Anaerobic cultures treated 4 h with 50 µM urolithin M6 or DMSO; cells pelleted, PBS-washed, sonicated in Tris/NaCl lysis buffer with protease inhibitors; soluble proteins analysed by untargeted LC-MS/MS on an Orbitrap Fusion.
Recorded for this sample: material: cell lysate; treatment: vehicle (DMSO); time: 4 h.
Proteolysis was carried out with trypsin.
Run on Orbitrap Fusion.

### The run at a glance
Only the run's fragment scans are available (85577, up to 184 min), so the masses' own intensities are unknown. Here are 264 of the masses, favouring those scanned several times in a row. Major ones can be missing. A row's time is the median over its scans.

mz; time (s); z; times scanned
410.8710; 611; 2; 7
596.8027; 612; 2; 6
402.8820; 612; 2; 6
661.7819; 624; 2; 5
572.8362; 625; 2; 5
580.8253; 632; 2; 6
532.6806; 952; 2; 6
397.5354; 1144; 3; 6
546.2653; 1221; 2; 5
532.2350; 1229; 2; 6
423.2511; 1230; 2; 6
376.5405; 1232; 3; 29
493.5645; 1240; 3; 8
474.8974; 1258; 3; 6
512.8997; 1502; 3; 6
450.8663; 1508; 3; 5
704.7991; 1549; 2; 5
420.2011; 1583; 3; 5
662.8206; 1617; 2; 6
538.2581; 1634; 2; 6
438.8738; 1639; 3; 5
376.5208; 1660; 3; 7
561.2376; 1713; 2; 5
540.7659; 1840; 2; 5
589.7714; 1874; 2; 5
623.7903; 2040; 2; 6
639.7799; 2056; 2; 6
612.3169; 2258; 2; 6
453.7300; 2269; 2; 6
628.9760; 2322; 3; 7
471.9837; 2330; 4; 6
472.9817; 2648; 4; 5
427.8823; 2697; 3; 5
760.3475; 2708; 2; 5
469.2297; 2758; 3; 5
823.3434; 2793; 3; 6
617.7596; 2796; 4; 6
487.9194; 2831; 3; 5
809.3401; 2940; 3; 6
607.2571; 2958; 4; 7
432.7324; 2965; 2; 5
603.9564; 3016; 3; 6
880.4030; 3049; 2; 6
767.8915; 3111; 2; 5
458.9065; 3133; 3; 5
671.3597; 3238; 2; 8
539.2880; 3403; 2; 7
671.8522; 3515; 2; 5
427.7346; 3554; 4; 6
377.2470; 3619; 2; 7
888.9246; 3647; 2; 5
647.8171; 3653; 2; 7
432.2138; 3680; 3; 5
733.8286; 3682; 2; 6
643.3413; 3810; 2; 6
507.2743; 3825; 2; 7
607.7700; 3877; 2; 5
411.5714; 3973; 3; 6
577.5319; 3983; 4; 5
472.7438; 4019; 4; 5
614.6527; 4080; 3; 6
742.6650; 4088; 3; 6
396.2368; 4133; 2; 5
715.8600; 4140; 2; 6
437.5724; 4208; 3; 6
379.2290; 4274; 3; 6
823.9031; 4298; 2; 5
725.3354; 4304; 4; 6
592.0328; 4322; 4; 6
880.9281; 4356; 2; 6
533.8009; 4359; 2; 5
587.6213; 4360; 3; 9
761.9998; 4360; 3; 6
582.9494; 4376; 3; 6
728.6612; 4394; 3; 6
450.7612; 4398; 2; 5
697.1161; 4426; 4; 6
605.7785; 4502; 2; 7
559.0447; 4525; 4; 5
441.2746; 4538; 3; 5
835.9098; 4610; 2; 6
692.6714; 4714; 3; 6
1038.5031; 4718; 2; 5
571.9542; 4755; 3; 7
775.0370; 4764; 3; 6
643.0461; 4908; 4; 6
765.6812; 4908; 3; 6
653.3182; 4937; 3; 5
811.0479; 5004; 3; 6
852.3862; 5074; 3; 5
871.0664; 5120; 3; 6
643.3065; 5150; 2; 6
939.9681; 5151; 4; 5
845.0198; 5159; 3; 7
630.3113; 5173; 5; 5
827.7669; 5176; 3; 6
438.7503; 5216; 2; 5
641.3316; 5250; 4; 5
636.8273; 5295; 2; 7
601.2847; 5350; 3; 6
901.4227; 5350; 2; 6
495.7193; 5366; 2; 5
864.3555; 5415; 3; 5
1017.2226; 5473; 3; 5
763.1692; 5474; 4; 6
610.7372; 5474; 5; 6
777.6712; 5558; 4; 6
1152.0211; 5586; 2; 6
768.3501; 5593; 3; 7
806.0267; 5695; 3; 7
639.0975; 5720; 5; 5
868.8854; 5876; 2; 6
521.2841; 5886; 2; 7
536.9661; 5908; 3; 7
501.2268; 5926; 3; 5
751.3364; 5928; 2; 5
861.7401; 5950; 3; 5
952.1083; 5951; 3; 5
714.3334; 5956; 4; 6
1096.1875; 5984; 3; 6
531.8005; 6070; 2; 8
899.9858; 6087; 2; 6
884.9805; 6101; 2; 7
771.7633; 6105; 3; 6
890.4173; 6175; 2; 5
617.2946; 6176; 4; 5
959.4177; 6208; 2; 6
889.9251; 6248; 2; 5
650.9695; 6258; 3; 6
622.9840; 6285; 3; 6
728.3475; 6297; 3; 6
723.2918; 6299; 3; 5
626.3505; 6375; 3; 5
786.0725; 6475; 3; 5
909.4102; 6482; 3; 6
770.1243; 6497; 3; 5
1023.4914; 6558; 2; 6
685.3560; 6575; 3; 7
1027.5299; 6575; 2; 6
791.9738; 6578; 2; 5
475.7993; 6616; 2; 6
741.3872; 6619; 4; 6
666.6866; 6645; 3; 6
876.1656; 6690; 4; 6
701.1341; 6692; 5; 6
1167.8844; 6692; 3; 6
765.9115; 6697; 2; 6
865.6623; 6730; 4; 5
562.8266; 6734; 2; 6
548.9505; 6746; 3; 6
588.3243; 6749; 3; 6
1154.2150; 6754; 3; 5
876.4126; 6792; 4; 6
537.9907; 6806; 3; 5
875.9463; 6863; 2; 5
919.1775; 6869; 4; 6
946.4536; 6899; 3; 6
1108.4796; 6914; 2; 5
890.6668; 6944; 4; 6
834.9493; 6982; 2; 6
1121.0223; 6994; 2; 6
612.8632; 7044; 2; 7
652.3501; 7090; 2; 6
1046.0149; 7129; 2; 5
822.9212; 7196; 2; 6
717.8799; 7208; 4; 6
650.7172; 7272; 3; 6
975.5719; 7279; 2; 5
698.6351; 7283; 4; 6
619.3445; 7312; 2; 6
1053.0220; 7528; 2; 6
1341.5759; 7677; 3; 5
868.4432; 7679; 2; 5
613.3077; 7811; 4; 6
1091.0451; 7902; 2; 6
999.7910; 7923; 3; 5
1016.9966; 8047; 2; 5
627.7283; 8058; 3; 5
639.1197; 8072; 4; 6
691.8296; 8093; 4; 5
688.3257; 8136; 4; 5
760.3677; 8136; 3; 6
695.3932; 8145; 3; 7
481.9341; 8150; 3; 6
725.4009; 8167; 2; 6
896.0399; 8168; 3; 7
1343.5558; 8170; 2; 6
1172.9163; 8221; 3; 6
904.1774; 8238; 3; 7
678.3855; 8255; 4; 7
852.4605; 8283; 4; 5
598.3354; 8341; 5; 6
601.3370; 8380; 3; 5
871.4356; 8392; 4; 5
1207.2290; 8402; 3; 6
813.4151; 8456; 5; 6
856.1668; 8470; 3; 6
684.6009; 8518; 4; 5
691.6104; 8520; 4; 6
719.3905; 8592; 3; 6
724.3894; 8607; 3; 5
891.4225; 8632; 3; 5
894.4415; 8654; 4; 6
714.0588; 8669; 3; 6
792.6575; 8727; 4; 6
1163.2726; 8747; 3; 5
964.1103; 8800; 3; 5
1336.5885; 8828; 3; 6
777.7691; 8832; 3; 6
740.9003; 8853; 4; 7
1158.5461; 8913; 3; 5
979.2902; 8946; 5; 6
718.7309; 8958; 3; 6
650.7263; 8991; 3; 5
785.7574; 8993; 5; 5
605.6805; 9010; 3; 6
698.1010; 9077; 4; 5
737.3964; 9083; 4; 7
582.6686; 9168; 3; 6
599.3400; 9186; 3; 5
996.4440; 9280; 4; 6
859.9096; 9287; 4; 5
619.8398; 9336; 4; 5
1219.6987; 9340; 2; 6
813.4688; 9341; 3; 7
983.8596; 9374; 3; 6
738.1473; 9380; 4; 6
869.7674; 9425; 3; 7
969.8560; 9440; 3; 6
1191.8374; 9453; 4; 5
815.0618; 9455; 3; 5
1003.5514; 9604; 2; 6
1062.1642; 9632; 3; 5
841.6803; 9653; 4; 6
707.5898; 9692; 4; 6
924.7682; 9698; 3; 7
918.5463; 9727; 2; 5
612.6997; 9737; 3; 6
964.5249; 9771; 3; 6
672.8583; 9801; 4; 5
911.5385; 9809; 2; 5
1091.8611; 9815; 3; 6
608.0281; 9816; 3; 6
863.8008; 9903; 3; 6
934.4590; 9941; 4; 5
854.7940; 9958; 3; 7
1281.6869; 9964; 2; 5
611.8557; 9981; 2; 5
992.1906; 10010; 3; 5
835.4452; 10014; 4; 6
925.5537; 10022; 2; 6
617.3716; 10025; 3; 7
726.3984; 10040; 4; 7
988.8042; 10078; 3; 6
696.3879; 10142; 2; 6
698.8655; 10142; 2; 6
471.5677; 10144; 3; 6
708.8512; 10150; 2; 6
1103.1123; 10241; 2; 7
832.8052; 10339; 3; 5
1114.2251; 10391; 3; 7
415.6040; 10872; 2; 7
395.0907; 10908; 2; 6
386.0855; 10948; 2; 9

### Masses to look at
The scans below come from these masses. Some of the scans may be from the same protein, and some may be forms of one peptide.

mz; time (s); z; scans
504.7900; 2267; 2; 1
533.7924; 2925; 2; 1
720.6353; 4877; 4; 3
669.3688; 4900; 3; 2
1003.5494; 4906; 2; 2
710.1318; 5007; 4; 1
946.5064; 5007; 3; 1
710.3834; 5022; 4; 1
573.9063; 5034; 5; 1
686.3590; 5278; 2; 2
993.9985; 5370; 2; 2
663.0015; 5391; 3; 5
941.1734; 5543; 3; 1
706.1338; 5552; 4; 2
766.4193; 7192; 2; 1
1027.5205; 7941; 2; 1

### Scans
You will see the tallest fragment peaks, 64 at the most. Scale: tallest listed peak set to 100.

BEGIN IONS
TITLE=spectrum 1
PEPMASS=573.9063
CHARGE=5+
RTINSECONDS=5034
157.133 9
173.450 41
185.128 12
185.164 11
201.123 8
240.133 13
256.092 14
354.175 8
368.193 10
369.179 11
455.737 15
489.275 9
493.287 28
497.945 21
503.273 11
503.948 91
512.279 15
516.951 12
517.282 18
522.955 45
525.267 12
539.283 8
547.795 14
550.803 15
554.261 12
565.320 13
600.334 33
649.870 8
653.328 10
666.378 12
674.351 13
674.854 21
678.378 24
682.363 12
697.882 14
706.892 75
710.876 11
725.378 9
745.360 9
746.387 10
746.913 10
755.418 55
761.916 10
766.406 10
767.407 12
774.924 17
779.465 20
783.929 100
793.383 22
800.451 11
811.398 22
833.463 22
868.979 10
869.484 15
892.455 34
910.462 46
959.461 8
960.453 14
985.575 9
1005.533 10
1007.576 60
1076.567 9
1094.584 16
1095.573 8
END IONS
First choice: EKPQQAEVIAVGPGGVIEGKEVT(fo)M(ox)QVK
Confidence in the match: 15%
Other candidates: EKPQQAEVIAVGPGGVIEGKEVTM(ox)QVK(fo), 10%; EKPQQAEVIAVGPGGVIEGK(fo)EVTM(ox)QVK, 10%; none of these, 65%
From: Co-chaperonin GroES (groS, C0CXM9, [Clostridium] asparagiforme), if the peptide is right
Peaks accounted for (top candidate): 240.133 is b2-H2O; 455.737 is b8 2+; 503.273 is b9-H2O 2+; 512.279 is b9 2+; 539.283 is y15 3+; 547.795 is b10 2+; 653.328 is y11 2+; 682.363 is b6; 793.383 is b7-H2O; 811.398 is b7; 892.455 is b8-H2O; 910.462 is b8; 1005.533 is b9-H2O; 1076.567 is b10-H2O; 1094.584 is b10

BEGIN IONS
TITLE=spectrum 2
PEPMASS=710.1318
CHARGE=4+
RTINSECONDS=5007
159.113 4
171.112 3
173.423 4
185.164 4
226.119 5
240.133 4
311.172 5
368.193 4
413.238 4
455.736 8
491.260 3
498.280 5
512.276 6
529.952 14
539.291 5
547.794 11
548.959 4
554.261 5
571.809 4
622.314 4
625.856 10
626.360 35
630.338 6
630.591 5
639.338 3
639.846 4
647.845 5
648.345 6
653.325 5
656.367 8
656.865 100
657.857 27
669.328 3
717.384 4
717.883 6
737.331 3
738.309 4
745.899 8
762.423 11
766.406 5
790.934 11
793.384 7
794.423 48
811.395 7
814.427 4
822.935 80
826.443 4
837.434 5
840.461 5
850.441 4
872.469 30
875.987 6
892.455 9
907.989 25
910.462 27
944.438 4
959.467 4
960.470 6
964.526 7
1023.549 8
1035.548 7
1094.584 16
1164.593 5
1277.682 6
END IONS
First choice: EKPQQAEVIAVGPGGVIEGKEVTM(ox)QVK
Confidence in the match: 99%
From: Co-chaperonin GroES (groS, C0CXM9, [Clostridium] asparagiforme)
Peaks accounted for: 171.112 is internal AV; 226.119 is internal PQ; 240.133 is b2-H2O; 311.172 is internal VGPG; 413.238 is internal AEVI; 455.736 is b8 2+; 512.276 is b9 2+; 529.952 is y15 3+; 547.794 is b10 2+; 548.959 is y16 3+; 630.338 is y11-H2O 2+; 639.338 is y11 2+; 639.846 is y11 2+ isotope; 653.325 is internal PQQAEV; 717.384 is y13 2+; 717.883 is y13 2+ isotope; 745.899 is y14 2+; 762.423 is y15-CH4SO 2+; 790.934 is y16-CH4SO 2+; 793.384 is b7-H2O; 794.423 is y15 2+; 811.395 is b7; 814.427 is y16-NH3 2+; 822.935 is y16 2+; 850.441 is y7; 872.469 is y17 2+; 875.987 is y18-CH4SO 2+; 892.455 is b8-H2O; 907.989 is y18 2+; 910.462 is b8; 964.526 is y19 2+; 1023.549 is b9; 1035.548 is y9; 1094.584 is b10; 1164.593 is y10; 1277.682 is y11

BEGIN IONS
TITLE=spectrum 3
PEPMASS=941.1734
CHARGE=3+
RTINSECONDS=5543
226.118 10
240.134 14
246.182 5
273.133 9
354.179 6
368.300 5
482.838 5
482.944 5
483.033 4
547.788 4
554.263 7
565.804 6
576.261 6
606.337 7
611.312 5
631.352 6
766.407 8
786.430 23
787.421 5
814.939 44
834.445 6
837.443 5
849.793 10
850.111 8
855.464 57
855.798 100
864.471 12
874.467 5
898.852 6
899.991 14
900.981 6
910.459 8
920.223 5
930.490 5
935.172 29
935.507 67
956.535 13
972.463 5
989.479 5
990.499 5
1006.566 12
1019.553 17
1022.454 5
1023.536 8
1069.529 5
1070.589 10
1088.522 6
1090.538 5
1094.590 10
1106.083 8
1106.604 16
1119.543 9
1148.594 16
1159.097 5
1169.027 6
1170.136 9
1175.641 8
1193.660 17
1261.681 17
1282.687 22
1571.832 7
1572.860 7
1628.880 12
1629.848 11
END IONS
Against scan 2, this peptide measures about 16.00 Da lighter. The peaks in common include that scan's b8, b9, b10 and b10 2+. Shifted by that mass, divided by the ion's charge: scan 2's y7 to 834.445, y9 to 1019.553, y10 to 1148.594, y11 to 1261.681, y11 2+ to 631.352.
First choice: EKPQQAEVIAVGPGGVIEGKEVTMQVK
Confidence in the match: 99%
From: Co-chaperonin GroES (groS, C0CXM9, [Clostridium] asparagiforme)
Peaks accounted for: 226.118 is internal PQ; 240.134 is b2-H2O; 246.182 is y2; 354.179 is internal PQQ; 547.788 is b10 2+; 565.804 is y10-H2O 2+; 606.337 is y5; 611.312 is b5; 631.352 is y11 2+; 786.430 is y15 2+; 814.939 is y16 2+; 834.445 is y7; 855.464 is y17-H2O 2+; 864.471 is y17 2+; 899.991 is y18 2+; 910.459 is b8; 930.490 is b19 2+; 935.172 is prec-H2O 3+; 935.507 is prec-NH3 3+; 956.535 is y19 2+; 1019.553 is y9; 1023.536 is b9; 1070.589 is y21 2+; 1094.590 is b10; 1148.594 is y10; 1170.136 is y23 2+; 1175.641 is b11-H2O; 1193.660 is b11; 1261.681 is y11; 1282.687 is y25 2+; 1571.832 is y15; 1628.880 is y16

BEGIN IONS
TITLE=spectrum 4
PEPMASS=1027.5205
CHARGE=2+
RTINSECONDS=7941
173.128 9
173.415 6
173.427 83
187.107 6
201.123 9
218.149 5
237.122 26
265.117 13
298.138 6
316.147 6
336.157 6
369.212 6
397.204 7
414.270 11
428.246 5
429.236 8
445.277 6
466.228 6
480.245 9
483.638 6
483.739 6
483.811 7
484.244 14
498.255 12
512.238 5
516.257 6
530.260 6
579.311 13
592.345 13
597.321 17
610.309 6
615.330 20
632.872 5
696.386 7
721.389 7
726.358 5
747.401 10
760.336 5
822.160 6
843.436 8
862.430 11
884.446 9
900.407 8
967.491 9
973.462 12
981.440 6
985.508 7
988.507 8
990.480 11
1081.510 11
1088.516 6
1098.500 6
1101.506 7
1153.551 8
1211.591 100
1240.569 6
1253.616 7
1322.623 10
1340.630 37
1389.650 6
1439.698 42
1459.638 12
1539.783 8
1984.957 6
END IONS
First choice: SLLDSVVEPETYEFQGIK
Confidence in the match: 98%
From: 23S rRNA (Uracil-5-)-methyltransferase RumA (ABID13_004655, A0ABV2G3X9, Enterocloster citroniae)
Peaks accounted for: 173.128 is a2; 187.107 is internal SV; 201.123 is b2; 237.122 is internal TY-CO; 265.117 is internal TY; 298.138 is internal LDS-H2O; 316.147 is internal LDS; 428.246 is y4-NH3; 429.236 is b4; 445.277 is y4; 498.255 is b5-H2O; 516.257 is b5; 592.345 is y5; 597.321 is b6-H2O; 615.330 is b6; 696.386 is b7-H2O; 721.389 is y6; 843.436 is b8; 884.446 is y7; 967.491 is y8-H2O; 985.508 is y8; 1211.591 is y10; 1322.623 is y11-H2O; 1340.630 is y11; 1439.698 is y12

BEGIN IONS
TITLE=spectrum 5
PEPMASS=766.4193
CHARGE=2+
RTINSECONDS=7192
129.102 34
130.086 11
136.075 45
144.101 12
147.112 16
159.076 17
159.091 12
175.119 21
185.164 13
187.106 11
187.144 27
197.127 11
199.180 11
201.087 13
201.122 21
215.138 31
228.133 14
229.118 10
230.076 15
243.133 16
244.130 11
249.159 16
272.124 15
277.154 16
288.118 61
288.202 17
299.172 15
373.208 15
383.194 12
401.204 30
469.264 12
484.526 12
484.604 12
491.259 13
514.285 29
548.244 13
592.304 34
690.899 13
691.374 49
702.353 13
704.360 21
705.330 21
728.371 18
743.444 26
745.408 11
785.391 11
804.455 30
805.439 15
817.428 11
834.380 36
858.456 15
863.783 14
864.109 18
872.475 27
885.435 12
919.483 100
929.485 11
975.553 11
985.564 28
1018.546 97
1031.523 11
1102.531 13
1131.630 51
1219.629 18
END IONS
First choice: TGEILVDLVTSTQR
Confidence in the match: 99%
From: 23S rRNA (Uracil-5-)-methyltransferase RumA (ABID13_004655, A0ABV2G3X9, Enterocloster citroniae)
Peaks accounted for: 159.076 is b2; 175.119 is y1; 201.122 is internal VT; 215.138 is internal EI-CO; 229.118 is internal DL; 243.133 is internal EI; 288.118 is b3; 373.208 is a4; 383.194 is b4-H2O; 401.204 is b4; 491.259 is y4; 514.285 is b5; 592.304 is y5; 691.374 is y6; 728.371 is b7; 804.455 is y7; 919.483 is y8; 1018.546 is y9; 1131.630 is y10

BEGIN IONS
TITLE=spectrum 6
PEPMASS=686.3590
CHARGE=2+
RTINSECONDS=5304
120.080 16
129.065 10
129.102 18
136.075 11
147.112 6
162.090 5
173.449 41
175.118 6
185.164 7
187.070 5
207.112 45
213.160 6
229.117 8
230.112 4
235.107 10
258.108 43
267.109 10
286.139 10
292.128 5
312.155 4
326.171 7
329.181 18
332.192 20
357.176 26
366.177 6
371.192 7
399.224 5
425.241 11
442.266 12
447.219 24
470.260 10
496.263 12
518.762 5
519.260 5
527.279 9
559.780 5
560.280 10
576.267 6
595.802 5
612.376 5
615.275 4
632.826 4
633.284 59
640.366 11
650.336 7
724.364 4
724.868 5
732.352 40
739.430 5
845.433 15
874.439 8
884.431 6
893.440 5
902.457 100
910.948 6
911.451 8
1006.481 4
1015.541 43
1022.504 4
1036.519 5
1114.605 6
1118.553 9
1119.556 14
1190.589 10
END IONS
First choice: unidentified

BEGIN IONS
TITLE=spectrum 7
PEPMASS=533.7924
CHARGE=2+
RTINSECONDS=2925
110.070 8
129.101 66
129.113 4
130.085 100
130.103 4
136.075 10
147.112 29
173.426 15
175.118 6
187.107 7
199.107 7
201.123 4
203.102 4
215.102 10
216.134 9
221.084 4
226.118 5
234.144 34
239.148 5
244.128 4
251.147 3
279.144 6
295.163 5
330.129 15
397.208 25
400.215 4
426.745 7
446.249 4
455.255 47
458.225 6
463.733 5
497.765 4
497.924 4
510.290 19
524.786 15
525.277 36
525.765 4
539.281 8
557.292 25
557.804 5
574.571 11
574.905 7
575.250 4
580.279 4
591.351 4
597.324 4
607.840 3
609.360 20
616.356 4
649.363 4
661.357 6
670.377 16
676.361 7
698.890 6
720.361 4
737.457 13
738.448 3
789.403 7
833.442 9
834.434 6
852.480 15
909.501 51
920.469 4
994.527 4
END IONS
First choice: unidentified

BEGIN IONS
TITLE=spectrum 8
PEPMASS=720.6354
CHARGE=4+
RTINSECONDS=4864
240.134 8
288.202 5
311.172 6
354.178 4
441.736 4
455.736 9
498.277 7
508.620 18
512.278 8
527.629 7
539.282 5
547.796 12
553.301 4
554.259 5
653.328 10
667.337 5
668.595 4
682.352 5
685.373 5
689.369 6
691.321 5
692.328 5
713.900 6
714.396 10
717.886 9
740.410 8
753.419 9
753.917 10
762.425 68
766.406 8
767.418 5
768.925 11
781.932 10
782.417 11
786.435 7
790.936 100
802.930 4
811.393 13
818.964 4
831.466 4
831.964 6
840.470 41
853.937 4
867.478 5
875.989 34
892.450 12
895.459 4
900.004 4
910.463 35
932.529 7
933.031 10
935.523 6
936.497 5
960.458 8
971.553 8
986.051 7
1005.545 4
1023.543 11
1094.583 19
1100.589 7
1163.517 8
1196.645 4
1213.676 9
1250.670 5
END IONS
First choice: EKPQQAEVIAVGPGGVIEGK(ac)EVTM(ox)QVK
Confidence in the match: 20%
Other candidates: EKPQQAEVIAVGPGGVIEGKEVTM(ox)QVK(ac), 15%; none of these, 65%
From: Co-chaperonin GroES (groS, C0CXM9, [Clostridium] asparagiforme), if the peptide is right
Peaks accounted for (top candidate): 240.134 is b2-H2O; 311.172 is internal VGPG; 354.178 is internal PQQ; 455.736 is b8 2+; 512.278 is b9 2+; 539.282 is y9 2+; 547.796 is b10 2+; 553.301 is internal PGGVIE; 554.259 is internal PQQAE; 653.328 is internal PQQAEV; 682.352 is b6; 786.435 is y7-CH4SO; 811.393 is b7; 892.450 is b8-H2O; 910.463 is b8; 1005.545 is b9-H2O; 1023.543 is b9; 1094.583 is b10; 1250.670 is b12

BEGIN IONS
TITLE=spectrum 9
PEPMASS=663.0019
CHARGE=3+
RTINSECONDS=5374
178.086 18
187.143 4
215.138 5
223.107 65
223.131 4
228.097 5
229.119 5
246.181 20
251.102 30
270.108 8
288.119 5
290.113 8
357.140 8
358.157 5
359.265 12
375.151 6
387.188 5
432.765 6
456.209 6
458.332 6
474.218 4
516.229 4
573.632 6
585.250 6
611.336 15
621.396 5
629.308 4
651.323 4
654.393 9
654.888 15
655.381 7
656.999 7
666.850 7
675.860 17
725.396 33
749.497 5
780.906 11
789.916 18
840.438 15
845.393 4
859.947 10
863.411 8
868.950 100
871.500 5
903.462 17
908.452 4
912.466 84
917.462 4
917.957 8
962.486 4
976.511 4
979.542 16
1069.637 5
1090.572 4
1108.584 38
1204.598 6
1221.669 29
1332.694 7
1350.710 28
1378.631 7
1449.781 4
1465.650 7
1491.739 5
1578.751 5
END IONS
First choice: YSGTEVEIEDDKYVIVK
Confidence in the match: 99%
From: Co-chaperonin GroES (groS, C0CXM9, [Clostridium] asparagiforme)
Peaks accounted for: 223.107 is a2; 229.119 is internal EV; 246.181 is y2; 251.102 is b2; 270.108 is internal GTE-H2O; 288.119 is internal GTE; 290.113 is b3-H2O; 358.157 is internal EVE; 359.265 is y3; 375.151 is internal SGTE; 387.188 is internal GTEV; 432.765 is y7 2+; 458.332 is y4; 611.336 is y10 2+; 621.396 is y5; 656.999 is prec-H2O 3+; 666.850 is y11-H2O 2+; 675.860 is y11 2+; 725.396 is y12 2+; 749.497 is y6; 780.906 is y13-H2O 2+; 789.916 is y13 2+; 840.438 is y14 2+; 859.947 is y15-H2O 2+; 868.950 is y15 2+; 903.462 is y16-H2O 2+; 912.466 is y16 2+; 979.542 is y8; 1090.572 is y9-H2O; 1108.584 is y9; 1221.669 is y10; 1332.694 is y11-H2O; 1350.710 is y11; 1449.781 is y12

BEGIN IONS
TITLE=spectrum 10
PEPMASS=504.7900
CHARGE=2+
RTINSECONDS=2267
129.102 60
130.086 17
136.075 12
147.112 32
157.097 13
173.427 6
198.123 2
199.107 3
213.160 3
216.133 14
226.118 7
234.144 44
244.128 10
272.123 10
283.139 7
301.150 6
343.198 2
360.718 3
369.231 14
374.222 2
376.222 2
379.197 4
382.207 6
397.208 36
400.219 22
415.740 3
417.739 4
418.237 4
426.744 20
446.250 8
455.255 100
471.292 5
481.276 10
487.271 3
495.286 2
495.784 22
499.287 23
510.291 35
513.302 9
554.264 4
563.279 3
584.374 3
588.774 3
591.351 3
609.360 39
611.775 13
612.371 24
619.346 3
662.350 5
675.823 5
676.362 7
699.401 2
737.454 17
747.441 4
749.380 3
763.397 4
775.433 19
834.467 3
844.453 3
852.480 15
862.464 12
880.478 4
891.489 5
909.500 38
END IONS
First choice: VGDKVIYSK
Confidence in the match: 99%
From: Co-chaperonin GroES (groS, C0CXM9, [Clostridium] asparagiforme)
Peaks accounted for: 129.102 is a2; 130.086 is y1-NH3; 136.075 is immonium Y; 147.112 is y1; 157.097 is b2; 213.160 is internal VI; 216.133 is y2-H2O; 234.144 is y2; 244.128 is a3; 272.123 is b3; 301.150 is internal GDK; 343.198 is internal DKV; 360.718 is y6-NH3 2+; 369.231 is y6 2+; 376.222 is internal VIY; 379.197 is y3-H2O; 382.207 is b4-H2O; 397.208 is y3; 400.219 is b4; 417.739 is y7-H2O 2+; 418.237 is y7-H2O 2+ isotope; 426.744 is y7 2+; 446.250 is y8-H2O 2+; 455.255 is y8 2+; 471.292 is a5; 481.276 is b5-H2O; 495.784 is prec-H2O 2+; 499.287 is b5; 510.291 is y4; 584.374 is a6; 591.351 is y5-H2O; 609.360 is y5; 612.371 is b6; 737.454 is y6; 747.441 is a7; 775.433 is b7; 834.467 is y7-H2O; 844.453 is b8-H2O; 852.480 is y7; 862.464 is b8; 891.489 is y8-H2O; 909.500 is y8

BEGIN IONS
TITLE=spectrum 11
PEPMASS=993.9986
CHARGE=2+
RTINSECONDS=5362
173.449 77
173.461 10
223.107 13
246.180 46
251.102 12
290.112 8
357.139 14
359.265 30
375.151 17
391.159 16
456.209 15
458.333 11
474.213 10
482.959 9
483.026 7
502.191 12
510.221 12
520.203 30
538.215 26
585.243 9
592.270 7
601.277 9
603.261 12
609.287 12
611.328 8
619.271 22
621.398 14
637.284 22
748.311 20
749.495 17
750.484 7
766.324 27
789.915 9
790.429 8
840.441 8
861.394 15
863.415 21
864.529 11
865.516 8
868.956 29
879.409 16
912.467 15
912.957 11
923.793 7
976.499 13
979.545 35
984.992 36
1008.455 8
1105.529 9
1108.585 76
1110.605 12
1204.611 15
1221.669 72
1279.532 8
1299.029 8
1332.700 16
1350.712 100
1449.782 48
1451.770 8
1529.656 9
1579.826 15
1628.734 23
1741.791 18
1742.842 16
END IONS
Same neutral mass as scan 9, in a different charge state and at about the same time. Recurring here: scan 9's y9, y10, y11, y12, y13 2+, y14 2+, y15 2+ and y16 2+.
First choice: YSGTEVEIEDDKYVIVK
Confidence in the match: 99%
From: Co-chaperonin GroES (groS, C0CXM9, [Clostridium] asparagiforme)
Peaks accounted for: 223.107 is a2; 246.180 is y2; 251.102 is b2; 290.112 is b3-H2O; 359.265 is y3; 375.151 is internal SGTE; 391.159 is b4-H2O; 458.333 is y4; 510.221 is a5; 520.203 is b5-H2O; 538.215 is b5; 609.287 is a6; 619.271 is b6-H2O; 621.398 is y5; 637.284 is b6; 748.311 is b7-H2O; 749.495 is y6; 766.324 is b7; 789.915 is y13 2+; 840.441 is y14 2+; 861.394 is b8-H2O; 868.956 is y15 2+; 879.409 is b8; 912.467 is y16 2+; 979.545 is y8; 984.992 is prec-H2O 2+; 1008.455 is b9; 1108.585 is y9; 1221.669 is y10; 1332.700 is y11-H2O; 1350.712 is y11; 1449.782 is y12; 1529.656 is b13; 1628.734 is b14

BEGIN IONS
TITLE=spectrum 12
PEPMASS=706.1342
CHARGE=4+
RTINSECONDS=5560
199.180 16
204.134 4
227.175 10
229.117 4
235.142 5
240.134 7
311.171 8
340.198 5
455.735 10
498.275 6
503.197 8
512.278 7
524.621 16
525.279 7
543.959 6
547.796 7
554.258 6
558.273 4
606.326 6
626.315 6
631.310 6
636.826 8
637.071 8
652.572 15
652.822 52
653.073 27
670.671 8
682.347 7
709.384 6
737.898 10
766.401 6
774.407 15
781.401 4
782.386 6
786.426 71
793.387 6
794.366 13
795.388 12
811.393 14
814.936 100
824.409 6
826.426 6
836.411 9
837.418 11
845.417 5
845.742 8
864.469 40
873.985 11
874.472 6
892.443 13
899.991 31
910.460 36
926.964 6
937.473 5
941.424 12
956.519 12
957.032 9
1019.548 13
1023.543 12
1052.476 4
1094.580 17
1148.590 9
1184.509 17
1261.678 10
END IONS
The same neutral mass as scan 3, at another charge and at about the same time. Recurring here: that scan's y9, y10, y11, y15 2+, y16 2+, y17 2+, y18 2+ and y19 2+.
First choice: EKPQQAEVIAVGPGGVIEGKEVTMQVK
Confidence in the match: 99%
From: Co-chaperonin GroES (groS, C0CXM9, [Clostridium] asparagiforme)
Peaks accounted for: 229.117 is internal EV; 240.134 is b2-H2O; 311.171 is internal VGPG; 455.735 is b8 2+; 512.278 is b9 2+; 524.621 is y15 3+; 547.796 is b10 2+; 554.258 is internal PQQAE; 606.326 is y5; 682.347 is b6; 709.384 is y13 2+; 737.898 is y14 2+; 786.426 is y15 2+; 793.387 is b7-H2O; 794.366 is b7-NH3; 811.393 is b7; 814.936 is y16 2+; 864.469 is y17 2+; 892.443 is b8-H2O; 899.991 is y18 2+; 910.460 is b8; 956.519 is y19 2+; 1019.548 is y9; 1023.543 is b9; 1094.580 is b10; 1148.590 is y10; 1261.678 is y11

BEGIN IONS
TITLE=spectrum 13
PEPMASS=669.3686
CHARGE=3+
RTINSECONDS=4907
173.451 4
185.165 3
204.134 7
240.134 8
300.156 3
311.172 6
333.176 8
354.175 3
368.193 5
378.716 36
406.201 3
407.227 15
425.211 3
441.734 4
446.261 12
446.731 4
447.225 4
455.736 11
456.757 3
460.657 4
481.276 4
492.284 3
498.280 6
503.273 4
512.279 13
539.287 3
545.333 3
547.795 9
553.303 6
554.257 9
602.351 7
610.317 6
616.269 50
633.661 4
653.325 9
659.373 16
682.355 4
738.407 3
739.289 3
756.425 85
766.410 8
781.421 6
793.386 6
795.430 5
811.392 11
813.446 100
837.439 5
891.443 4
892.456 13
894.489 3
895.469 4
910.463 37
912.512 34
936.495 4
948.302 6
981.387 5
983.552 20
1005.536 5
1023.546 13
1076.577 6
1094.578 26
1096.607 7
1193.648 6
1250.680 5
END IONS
Compared with scan 3, the neutral mass is about 815.41 Da lighter. Recurring here: that scan's b8, b9, b10, b10 2+ and b11. Moved by the same mass, divided by the ion's charge: that scan's y9 to 204.134 (y2 here), y10 to 333.176 (y3 here), y11 to 446.261 (y4 here), y15 to 756.425 (y8 here), y15 2+ to 378.716 (y8 2+ here).
First choice: EKPQQAEVIAVGPGGVIEGK
Confidence in the match: 99%
From: Co-chaperonin GroES (groS, C0CXM9, [Clostridium] asparagiforme)
Peaks accounted for: 204.134 is y2; 240.134 is b2-H2O; 300.156 is internal AEV; 311.172 is internal VGPG; 333.176 is y3; 354.175 is internal PQQ; 378.716 is y8 2+; 406.201 is b7 2+; 407.227 is y9 2+; 425.211 is internal PQQA; 446.261 is y4; 446.731 is b8-H2O 2+; 447.225 is b8-NH3 2+; 455.736 is b8 2+; 456.757 is y10 2+; 492.284 is y11 2+; 503.273 is b9-H2O 2+; 512.279 is b9 2+; 539.287 is b10-NH3 2+; 545.333 is y5; 547.795 is b10 2+; 554.257 is internal PQQAE; 602.351 is y6; 653.325 is internal PQQAEV; 659.373 is y7; 682.355 is b6; 738.407 is y8-H2O; 756.425 is y8; 793.386 is b7-H2O; 795.430 is y9-H2O; 811.392 is b7; 813.446 is y9; 892.456 is b8-H2O; 910.463 is b8; 912.512 is y10; 983.552 is y11; 1005.536 is b9-H2O; 1023.546 is b9; 1076.577 is b10-H2O; 1094.578 is b10; 1193.648 is b11; 1250.680 is b12

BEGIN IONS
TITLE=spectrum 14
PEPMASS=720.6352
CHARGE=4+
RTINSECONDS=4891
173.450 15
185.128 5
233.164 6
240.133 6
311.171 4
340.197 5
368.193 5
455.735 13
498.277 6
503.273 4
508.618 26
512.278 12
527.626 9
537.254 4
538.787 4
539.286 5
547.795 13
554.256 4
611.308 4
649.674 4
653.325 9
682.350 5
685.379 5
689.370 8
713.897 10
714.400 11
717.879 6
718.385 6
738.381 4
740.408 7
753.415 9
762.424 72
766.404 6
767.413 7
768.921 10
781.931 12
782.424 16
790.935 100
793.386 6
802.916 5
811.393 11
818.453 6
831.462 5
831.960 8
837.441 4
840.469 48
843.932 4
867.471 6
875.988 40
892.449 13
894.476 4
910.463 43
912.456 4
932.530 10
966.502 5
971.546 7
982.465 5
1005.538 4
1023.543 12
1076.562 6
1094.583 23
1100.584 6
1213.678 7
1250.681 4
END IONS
First choice: EKPQQAEVIAVGPGGVIEGK(cm)EVTMQVK
Confidence in the match: 35%
Other candidates: none of these, 65%
From: Co-chaperonin GroES (groS, C0CXM9, [Clostridium] asparagiforme), if the peptide is right
Peaks accounted for: 240.133 is b2-H2O; 311.171 is internal VGPG; 455.735 is b8 2+; 503.273 is b9-H2O 2+; 512.278 is b9 2+; 538.787 is b10-H2O 2+; 539.286 is y9 2+; 547.795 is b10 2+; 554.256 is internal PQQAE; 611.308 is b5; 653.325 is internal PQQAEV; 682.350 is b6; 738.381 is y13 2+; 793.386 is b7-H2O; 811.393 is b7; 843.932 is y16 2+; 892.449 is b8-H2O; 910.463 is b8; 1005.538 is b9-H2O; 1023.543 is b9; 1076.562 is b10-H2O; 1094.583 is b10; 1250.681 is b12

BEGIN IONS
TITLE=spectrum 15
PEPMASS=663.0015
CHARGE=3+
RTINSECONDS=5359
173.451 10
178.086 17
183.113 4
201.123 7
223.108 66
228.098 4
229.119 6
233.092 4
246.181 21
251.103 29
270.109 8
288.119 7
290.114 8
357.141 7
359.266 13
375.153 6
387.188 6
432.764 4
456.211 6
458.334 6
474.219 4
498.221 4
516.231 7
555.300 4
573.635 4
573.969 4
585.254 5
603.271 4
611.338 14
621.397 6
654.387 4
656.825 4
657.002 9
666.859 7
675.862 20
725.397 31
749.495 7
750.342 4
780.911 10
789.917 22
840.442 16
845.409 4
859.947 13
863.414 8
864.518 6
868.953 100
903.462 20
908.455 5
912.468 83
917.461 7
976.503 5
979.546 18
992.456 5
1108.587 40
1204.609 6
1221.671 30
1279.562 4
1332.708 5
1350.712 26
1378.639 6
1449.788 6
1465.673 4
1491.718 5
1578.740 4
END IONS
The same neutral mass as scan 11, at another charge and at about the same time. Recurring here: scan 11's y9, y10, y11, y12, y13 2+, y14 2+, y15 2+ and y16 2+.
First choice: YSGTEVEIEDDKYVIVK
Confidence in the match: 99%
From: Co-chaperonin GroES (groS, C0CXM9, [Clostridium] asparagiforme)
Peaks accounted for: 201.123 is internal EV-CO; 223.108 is a2; 229.119 is internal EV; 233.092 is b2-H2O; 246.181 is y2; 251.103 is b2; 270.109 is internal GTE-H2O; 288.119 is internal GTE; 290.114 is b3-H2O; 359.266 is y3; 375.153 is internal SGTE; 387.188 is internal GTEV; 432.764 is y7 2+; 458.334 is y4; 611.338 is y10 2+; 621.397 is y5; 657.002 is prec-H2O 3+; 666.859 is y11-H2O 2+; 675.862 is y11 2+; 725.397 is y12 2+; 749.495 is y6; 780.911 is y13-H2O 2+; 789.917 is y13 2+; 840.442 is y14 2+; 859.947 is y15-H2O 2+; 864.518 is y7; 868.953 is y15 2+; 903.462 is y16-H2O 2+; 912.468 is y16 2+; 979.546 is y8; 1108.587 is y9; 1221.671 is y10; 1332.708 is y11-H2O; 1350.712 is y11; 1449.788 is y12

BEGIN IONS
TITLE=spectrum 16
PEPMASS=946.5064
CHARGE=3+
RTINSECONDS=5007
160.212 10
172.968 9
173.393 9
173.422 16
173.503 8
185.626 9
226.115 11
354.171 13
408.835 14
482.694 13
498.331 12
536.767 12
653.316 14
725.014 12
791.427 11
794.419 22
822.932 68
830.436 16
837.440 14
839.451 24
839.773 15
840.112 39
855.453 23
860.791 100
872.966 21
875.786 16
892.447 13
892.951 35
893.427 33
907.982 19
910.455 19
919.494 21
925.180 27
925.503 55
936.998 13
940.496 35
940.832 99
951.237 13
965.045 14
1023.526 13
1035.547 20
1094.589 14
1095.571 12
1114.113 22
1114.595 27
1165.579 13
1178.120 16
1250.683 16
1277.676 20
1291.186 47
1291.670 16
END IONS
Same neutral mass as scan 2, at another charge and at about the same time. The peaks in common include scan 2's b8, b10, y9, y11, y15 2+, y16 2+ and y18 2+.
First choice: EKPQQAEVIAVGPGGVIEGKEVTM(ox)QVK
Confidence in the match: 90%
From: Co-chaperonin GroES (groS, C0CXM9, [Clostridium] asparagiforme)
Peaks accounted for: 794.419 is y15 2+; 822.932 is y16 2+; 860.791 is y25 3+; 892.447 is b8-H2O; 893.427 is b8-NH3; 907.982 is y18 2+; 910.455 is b8; 940.496 is prec-H2O 3+; 940.832 is prec-NH3 3+; 1035.547 is y9; 1094.589 is b10; 1114.113 is y22 2+; 1178.120 is y23 2+; 1250.683 is b12; 1277.676 is y11

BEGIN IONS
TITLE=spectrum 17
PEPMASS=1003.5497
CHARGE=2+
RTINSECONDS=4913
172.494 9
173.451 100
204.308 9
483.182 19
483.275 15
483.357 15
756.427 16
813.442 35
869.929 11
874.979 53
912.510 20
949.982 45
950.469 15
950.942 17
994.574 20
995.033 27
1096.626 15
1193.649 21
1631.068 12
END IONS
Same neutral mass as scan 13, at another charge and at about the same time. Recurring here: that scan's b11, y8, y9 and y10.
First choice: EKPQQAEVIAVGPGGVIEGK
Confidence in the match: 90%
From: Co-chaperonin GroES (groS, C0CXM9, [Clostridium] asparagiforme)
Peaks accounted for: 483.275 is y11-H2O 2+; 756.427 is y8; 813.442 is y9; 874.979 is y18 2+; 912.510 is y10; 995.033 is prec-NH3 2+; 1096.626 is y12; 1193.649 is b11

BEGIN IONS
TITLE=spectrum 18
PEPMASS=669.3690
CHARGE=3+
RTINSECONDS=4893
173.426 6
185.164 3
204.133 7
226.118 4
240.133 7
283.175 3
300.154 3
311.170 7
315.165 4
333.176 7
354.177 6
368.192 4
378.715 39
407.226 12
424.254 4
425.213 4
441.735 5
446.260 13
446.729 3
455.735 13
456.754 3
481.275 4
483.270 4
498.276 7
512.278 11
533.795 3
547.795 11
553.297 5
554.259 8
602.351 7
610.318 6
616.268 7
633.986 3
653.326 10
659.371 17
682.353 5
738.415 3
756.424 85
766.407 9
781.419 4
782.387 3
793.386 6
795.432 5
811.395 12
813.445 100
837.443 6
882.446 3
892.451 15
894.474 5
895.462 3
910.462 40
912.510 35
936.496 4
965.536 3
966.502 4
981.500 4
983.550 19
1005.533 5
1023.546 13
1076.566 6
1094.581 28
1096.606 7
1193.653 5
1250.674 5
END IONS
Same neutral mass as scan 17, at another charge and at about the same time. Recurring here: scan 17's b11, y8, y9 and y10.
First choice: EKPQQAEVIAVGPGGVIEGK
Confidence in the match: 99%
From: Co-chaperonin GroES (groS, C0CXM9, [Clostridium] asparagiforme)
Peaks accounted for: 204.133 is y2; 226.118 is internal PQ; 240.133 is b2-H2O; 300.154 is internal AEV; 311.170 is internal VGPG; 315.165 is y3-H2O; 333.176 is y3; 354.177 is internal PQQ; 378.715 is y8 2+; 407.226 is y9 2+; 424.254 is internal PGGVI; 425.213 is internal PQQA; 446.260 is y4; 446.729 is b8-H2O 2+; 455.735 is b8 2+; 483.270 is y11-H2O 2+; 512.278 is b9 2+; 547.795 is b10 2+; 553.297 is internal PGGVIE; 554.259 is internal PQQAE; 602.351 is y6; 653.326 is internal PQQAEV; 659.371 is y7; 682.353 is b6; 738.415 is y8-H2O; 756.424 is y8; 793.386 is b7-H2O; 795.432 is y9-H2O; 811.395 is b7; 813.445 is y9; 892.451 is b8-H2O; 910.462 is b8; 912.510 is y10; 965.536 is y11-H2O; 983.550 is y11; 1005.533 is b9-H2O; 1023.546 is b9; 1076.566 is b10-H2O; 1094.581 is b10; 1193.653 is b11; 1250.674 is b12

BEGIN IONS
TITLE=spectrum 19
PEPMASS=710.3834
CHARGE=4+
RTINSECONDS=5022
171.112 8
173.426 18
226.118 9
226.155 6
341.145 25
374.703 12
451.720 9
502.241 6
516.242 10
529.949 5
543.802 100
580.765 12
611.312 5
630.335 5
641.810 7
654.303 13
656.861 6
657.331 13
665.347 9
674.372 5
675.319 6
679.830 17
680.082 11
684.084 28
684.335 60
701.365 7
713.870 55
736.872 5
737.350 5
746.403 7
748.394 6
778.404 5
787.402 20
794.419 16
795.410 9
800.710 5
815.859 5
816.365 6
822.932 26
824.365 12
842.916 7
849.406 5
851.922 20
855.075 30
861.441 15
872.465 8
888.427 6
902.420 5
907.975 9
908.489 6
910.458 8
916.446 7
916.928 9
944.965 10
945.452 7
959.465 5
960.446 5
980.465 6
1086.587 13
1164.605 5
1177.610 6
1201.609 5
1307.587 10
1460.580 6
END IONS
First choice: EKPQQAEVIAVGPGGVIEGKEVTM(ox)QVK picked at isotope +1
Confidence in the match: 90%
From: Co-chaperonin GroES (groS, C0CXM9, [Clostridium] asparagiforme)
Peaks accounted for: 529.949 is y15 3+; 611.312 is b5; 630.335 is y11-H2O 2+; 794.419 is y15 2+; 822.932 is y16 2+; 872.465 is y17 2+; 910.458 is b8

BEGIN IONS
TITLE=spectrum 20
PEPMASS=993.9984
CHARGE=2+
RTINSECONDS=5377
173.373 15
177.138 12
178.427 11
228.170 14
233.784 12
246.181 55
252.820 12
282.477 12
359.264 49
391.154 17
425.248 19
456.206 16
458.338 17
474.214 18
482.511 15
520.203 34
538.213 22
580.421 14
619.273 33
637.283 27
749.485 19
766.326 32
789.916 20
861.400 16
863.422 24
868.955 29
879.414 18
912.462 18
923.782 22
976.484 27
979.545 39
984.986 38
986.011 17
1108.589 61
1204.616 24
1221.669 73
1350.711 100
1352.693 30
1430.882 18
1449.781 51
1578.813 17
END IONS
Same precursor as scan 11 and at about the same time. Recurring here: scan 11's y8, y9, y10, y11, y12, y13 2+, y15 2+ and y16 2+.
First choice: YSGTEVEIEDDKYVIVK
Confidence in the match: 99%
From: Co-chaperonin GroES (groS, C0CXM9, [Clostridium] asparagiforme)
Peaks accounted for: 228.170 is y2-H2O; 246.181 is y2; 359.264 is y3; 458.338 is y4; 520.203 is b5-H2O; 538.213 is b5; 619.273 is b6-H2O; 637.283 is b6; 749.485 is y6; 766.326 is b7; 789.916 is y13 2+; 861.400 is b8-H2O; 868.955 is y15 2+; 879.414 is b8; 912.462 is y16 2+; 979.545 is y8; 984.986 is prec-H2O 2+; 1108.589 is y9; 1221.669 is y10; 1350.711 is y11; 1449.781 is y12; 1578.813 is y13

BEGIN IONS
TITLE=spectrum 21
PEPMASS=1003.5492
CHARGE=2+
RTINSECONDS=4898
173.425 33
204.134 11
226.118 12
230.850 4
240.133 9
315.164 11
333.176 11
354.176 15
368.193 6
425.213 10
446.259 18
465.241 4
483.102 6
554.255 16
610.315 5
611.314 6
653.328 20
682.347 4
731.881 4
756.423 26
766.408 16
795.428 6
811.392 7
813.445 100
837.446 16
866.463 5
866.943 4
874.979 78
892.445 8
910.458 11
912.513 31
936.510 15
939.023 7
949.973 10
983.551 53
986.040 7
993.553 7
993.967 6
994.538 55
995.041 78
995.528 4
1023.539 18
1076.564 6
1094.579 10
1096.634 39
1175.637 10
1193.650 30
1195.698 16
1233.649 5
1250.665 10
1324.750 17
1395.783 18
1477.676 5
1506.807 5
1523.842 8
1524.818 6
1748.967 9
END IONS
Same neutral mass as scan 13, in a different charge state and at about the same time. Recurring here: that scan's b12, y2, y3, y4, y8, y9, y10 and y11.
First choice: EKPQQAEVIAVGPGGVIEGK
Confidence in the match: 99%
From: Co-chaperonin GroES (groS, C0CXM9, [Clostridium] asparagiforme)
Peaks accounted for: 204.134 is y2; 226.118 is internal PQ; 240.133 is b2-H2O; 315.164 is y3-H2O; 333.176 is y3; 354.176 is internal PQQ; 425.213 is internal PQQA; 446.259 is y4; 465.241 is b4-H2O; 554.255 is internal PQQAE; 611.314 is b5; 653.328 is internal PQQAEV; 682.347 is b6; 756.423 is y8; 795.428 is y9-H2O; 811.392 is b7; 813.445 is y9; 866.463 is y18-NH3 2+; 874.979 is y18 2+; 892.445 is b8-H2O; 910.458 is b8; 912.513 is y10; 939.023 is y19 2+; 983.551 is y11; 994.538 is prec-H2O 2+; 995.041 is prec-NH3 2+; 1023.539 is b9; 1076.564 is b10-H2O; 1094.579 is b10; 1096.634 is y12; 1175.637 is b11-H2O; 1193.650 is b11; 1195.698 is y13; 1233.649 is b12-NH3; 1250.665 is b12; 1324.750 is y14; 1395.783 is y15; 1506.807 is y16-NH3; 1523.842 is y16; 1748.967 is y18

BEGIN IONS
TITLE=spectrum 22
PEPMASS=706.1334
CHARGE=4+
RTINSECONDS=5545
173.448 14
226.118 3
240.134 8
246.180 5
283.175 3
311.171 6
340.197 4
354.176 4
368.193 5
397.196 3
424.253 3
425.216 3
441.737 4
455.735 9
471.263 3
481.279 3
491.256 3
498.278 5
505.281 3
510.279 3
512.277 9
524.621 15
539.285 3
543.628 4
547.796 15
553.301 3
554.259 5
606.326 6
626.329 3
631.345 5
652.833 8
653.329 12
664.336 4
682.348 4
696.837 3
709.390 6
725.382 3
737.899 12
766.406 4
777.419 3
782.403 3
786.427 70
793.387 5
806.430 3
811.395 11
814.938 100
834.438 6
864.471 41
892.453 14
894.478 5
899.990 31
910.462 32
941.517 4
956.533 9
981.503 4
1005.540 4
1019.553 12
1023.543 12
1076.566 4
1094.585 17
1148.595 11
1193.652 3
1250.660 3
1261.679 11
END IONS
The same precursor as scan 12 and at about the same time. Recurring here: that scan's y13 2+, y14 2+, y15 2+, y15 3+, y16 2+, y17 2+, y18 2+ and y19 2+.
First choice: EKPQQAEVIAVGPGGVIEGKEVTMQVK
Confidence in the match: 99%
From: Co-chaperonin GroES (groS, C0CXM9, [Clostridium] asparagiforme)
Peaks accounted for: 226.118 is internal PQ; 240.134 is b2-H2O; 246.180 is y2; 311.171 is internal VGPG; 354.176 is internal PQQ; 397.196 is b7-H2O 2+; 424.253 is internal PGGVI; 425.216 is internal PQQA; 455.735 is b8 2+; 505.281 is y4; 510.279 is y9 2+; 512.277 is b9 2+; 524.621 is y15 3+; 539.285 is b10-NH3 2+; 543.628 is y16 3+; 547.796 is b10 2+; 553.301 is internal PGGVIE; 554.259 is internal PQQAE; 606.326 is y5; 631.345 is y11 2+; 653.329 is internal PQQAEV; 664.336 is b6-H2O; 682.348 is b6; 709.390 is y13 2+; 737.899 is y14 2+; 777.419 is y15-H2O 2+; 786.427 is y15 2+; 793.387 is b7-H2O; 806.430 is y16-NH3 2+; 811.395 is b7; 814.938 is y16 2+; 834.438 is y7; 864.471 is y17 2+; 892.453 is b8-H2O; 899.990 is y18 2+; 910.462 is b8; 956.533 is y19 2+; 1005.540 is b9-H2O; 1019.553 is y9; 1023.543 is b9; 1076.566 is b10-H2O; 1094.585 is b10; 1148.595 is y10; 1193.652 is b11; 1261.679 is y11

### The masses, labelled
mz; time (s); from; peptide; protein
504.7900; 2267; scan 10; VGDKVIYSK; groS
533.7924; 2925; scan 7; unlabelled; -
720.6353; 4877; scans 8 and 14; EKPQQAEVIAVGPGGVIEGK(cm)EVTMQVK (only a guess); groS, if the peptide is right
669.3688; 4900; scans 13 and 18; EKPQQAEVIAVGPGGVIEGK; groS
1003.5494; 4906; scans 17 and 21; EKPQQAEVIAVGPGGVIEGK; groS
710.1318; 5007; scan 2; EKPQQAEVIAVGPGGVIEGKEVTM(ox)QVK; groS
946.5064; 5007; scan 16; EKPQQAEVIAVGPGGVIEGKEVTM(ox)QVK; groS
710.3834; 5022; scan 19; EKPQQAEVIAVGPGGVIEGKEVTM(ox)QVK picked at isotope +1; groS
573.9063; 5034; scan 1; EKPQQAEVIAVGPGGVIEGKEVT(fo)M(ox)QVK (only a guess); groS, if the peptide is right
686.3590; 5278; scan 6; unlabelled; -
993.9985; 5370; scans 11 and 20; YSGTEVEIEDDKYVIVK; groS
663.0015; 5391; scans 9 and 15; YSGTEVEIEDDKYVIVK; groS
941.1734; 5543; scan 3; EKPQQAEVIAVGPGGVIEGKEVTMQVK; groS
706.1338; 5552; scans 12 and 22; EKPQQAEVIAVGPGGVIEGKEVTMQVK; groS
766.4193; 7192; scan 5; TGEILVDLVTSTQR; 23S rRNA (Uracil-5-)-methyltransferase RumA (A0ABV2G3X9)
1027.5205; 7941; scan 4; SLLDSVVEPETYEFQGIK; 23S rRNA (Uracil-5-)-methyltransferase RumA (A0ABV2G3X9)

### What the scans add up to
- Scans 2, 3, 9, 10, 11, 12, 13, 15, 16, 17, 18, 19, 20, 21 and 22: 4 peptides of Co-chaperonin GroES (groS, C0CXM9, [Clostridium] asparagiforme). These scans cover residues 33-85 of its 94 residues. Scans 1, 8 and 14 may belong here too.
- Scans 4 and 5: 2 peptides of 23S rRNA (Uracil-5-)-methyltransferase RumA (ABID13_004655, A0ABV2G3X9, Enterocloster citroniae). These scans cover residues 111-128 and 218-231 of its 479 residues.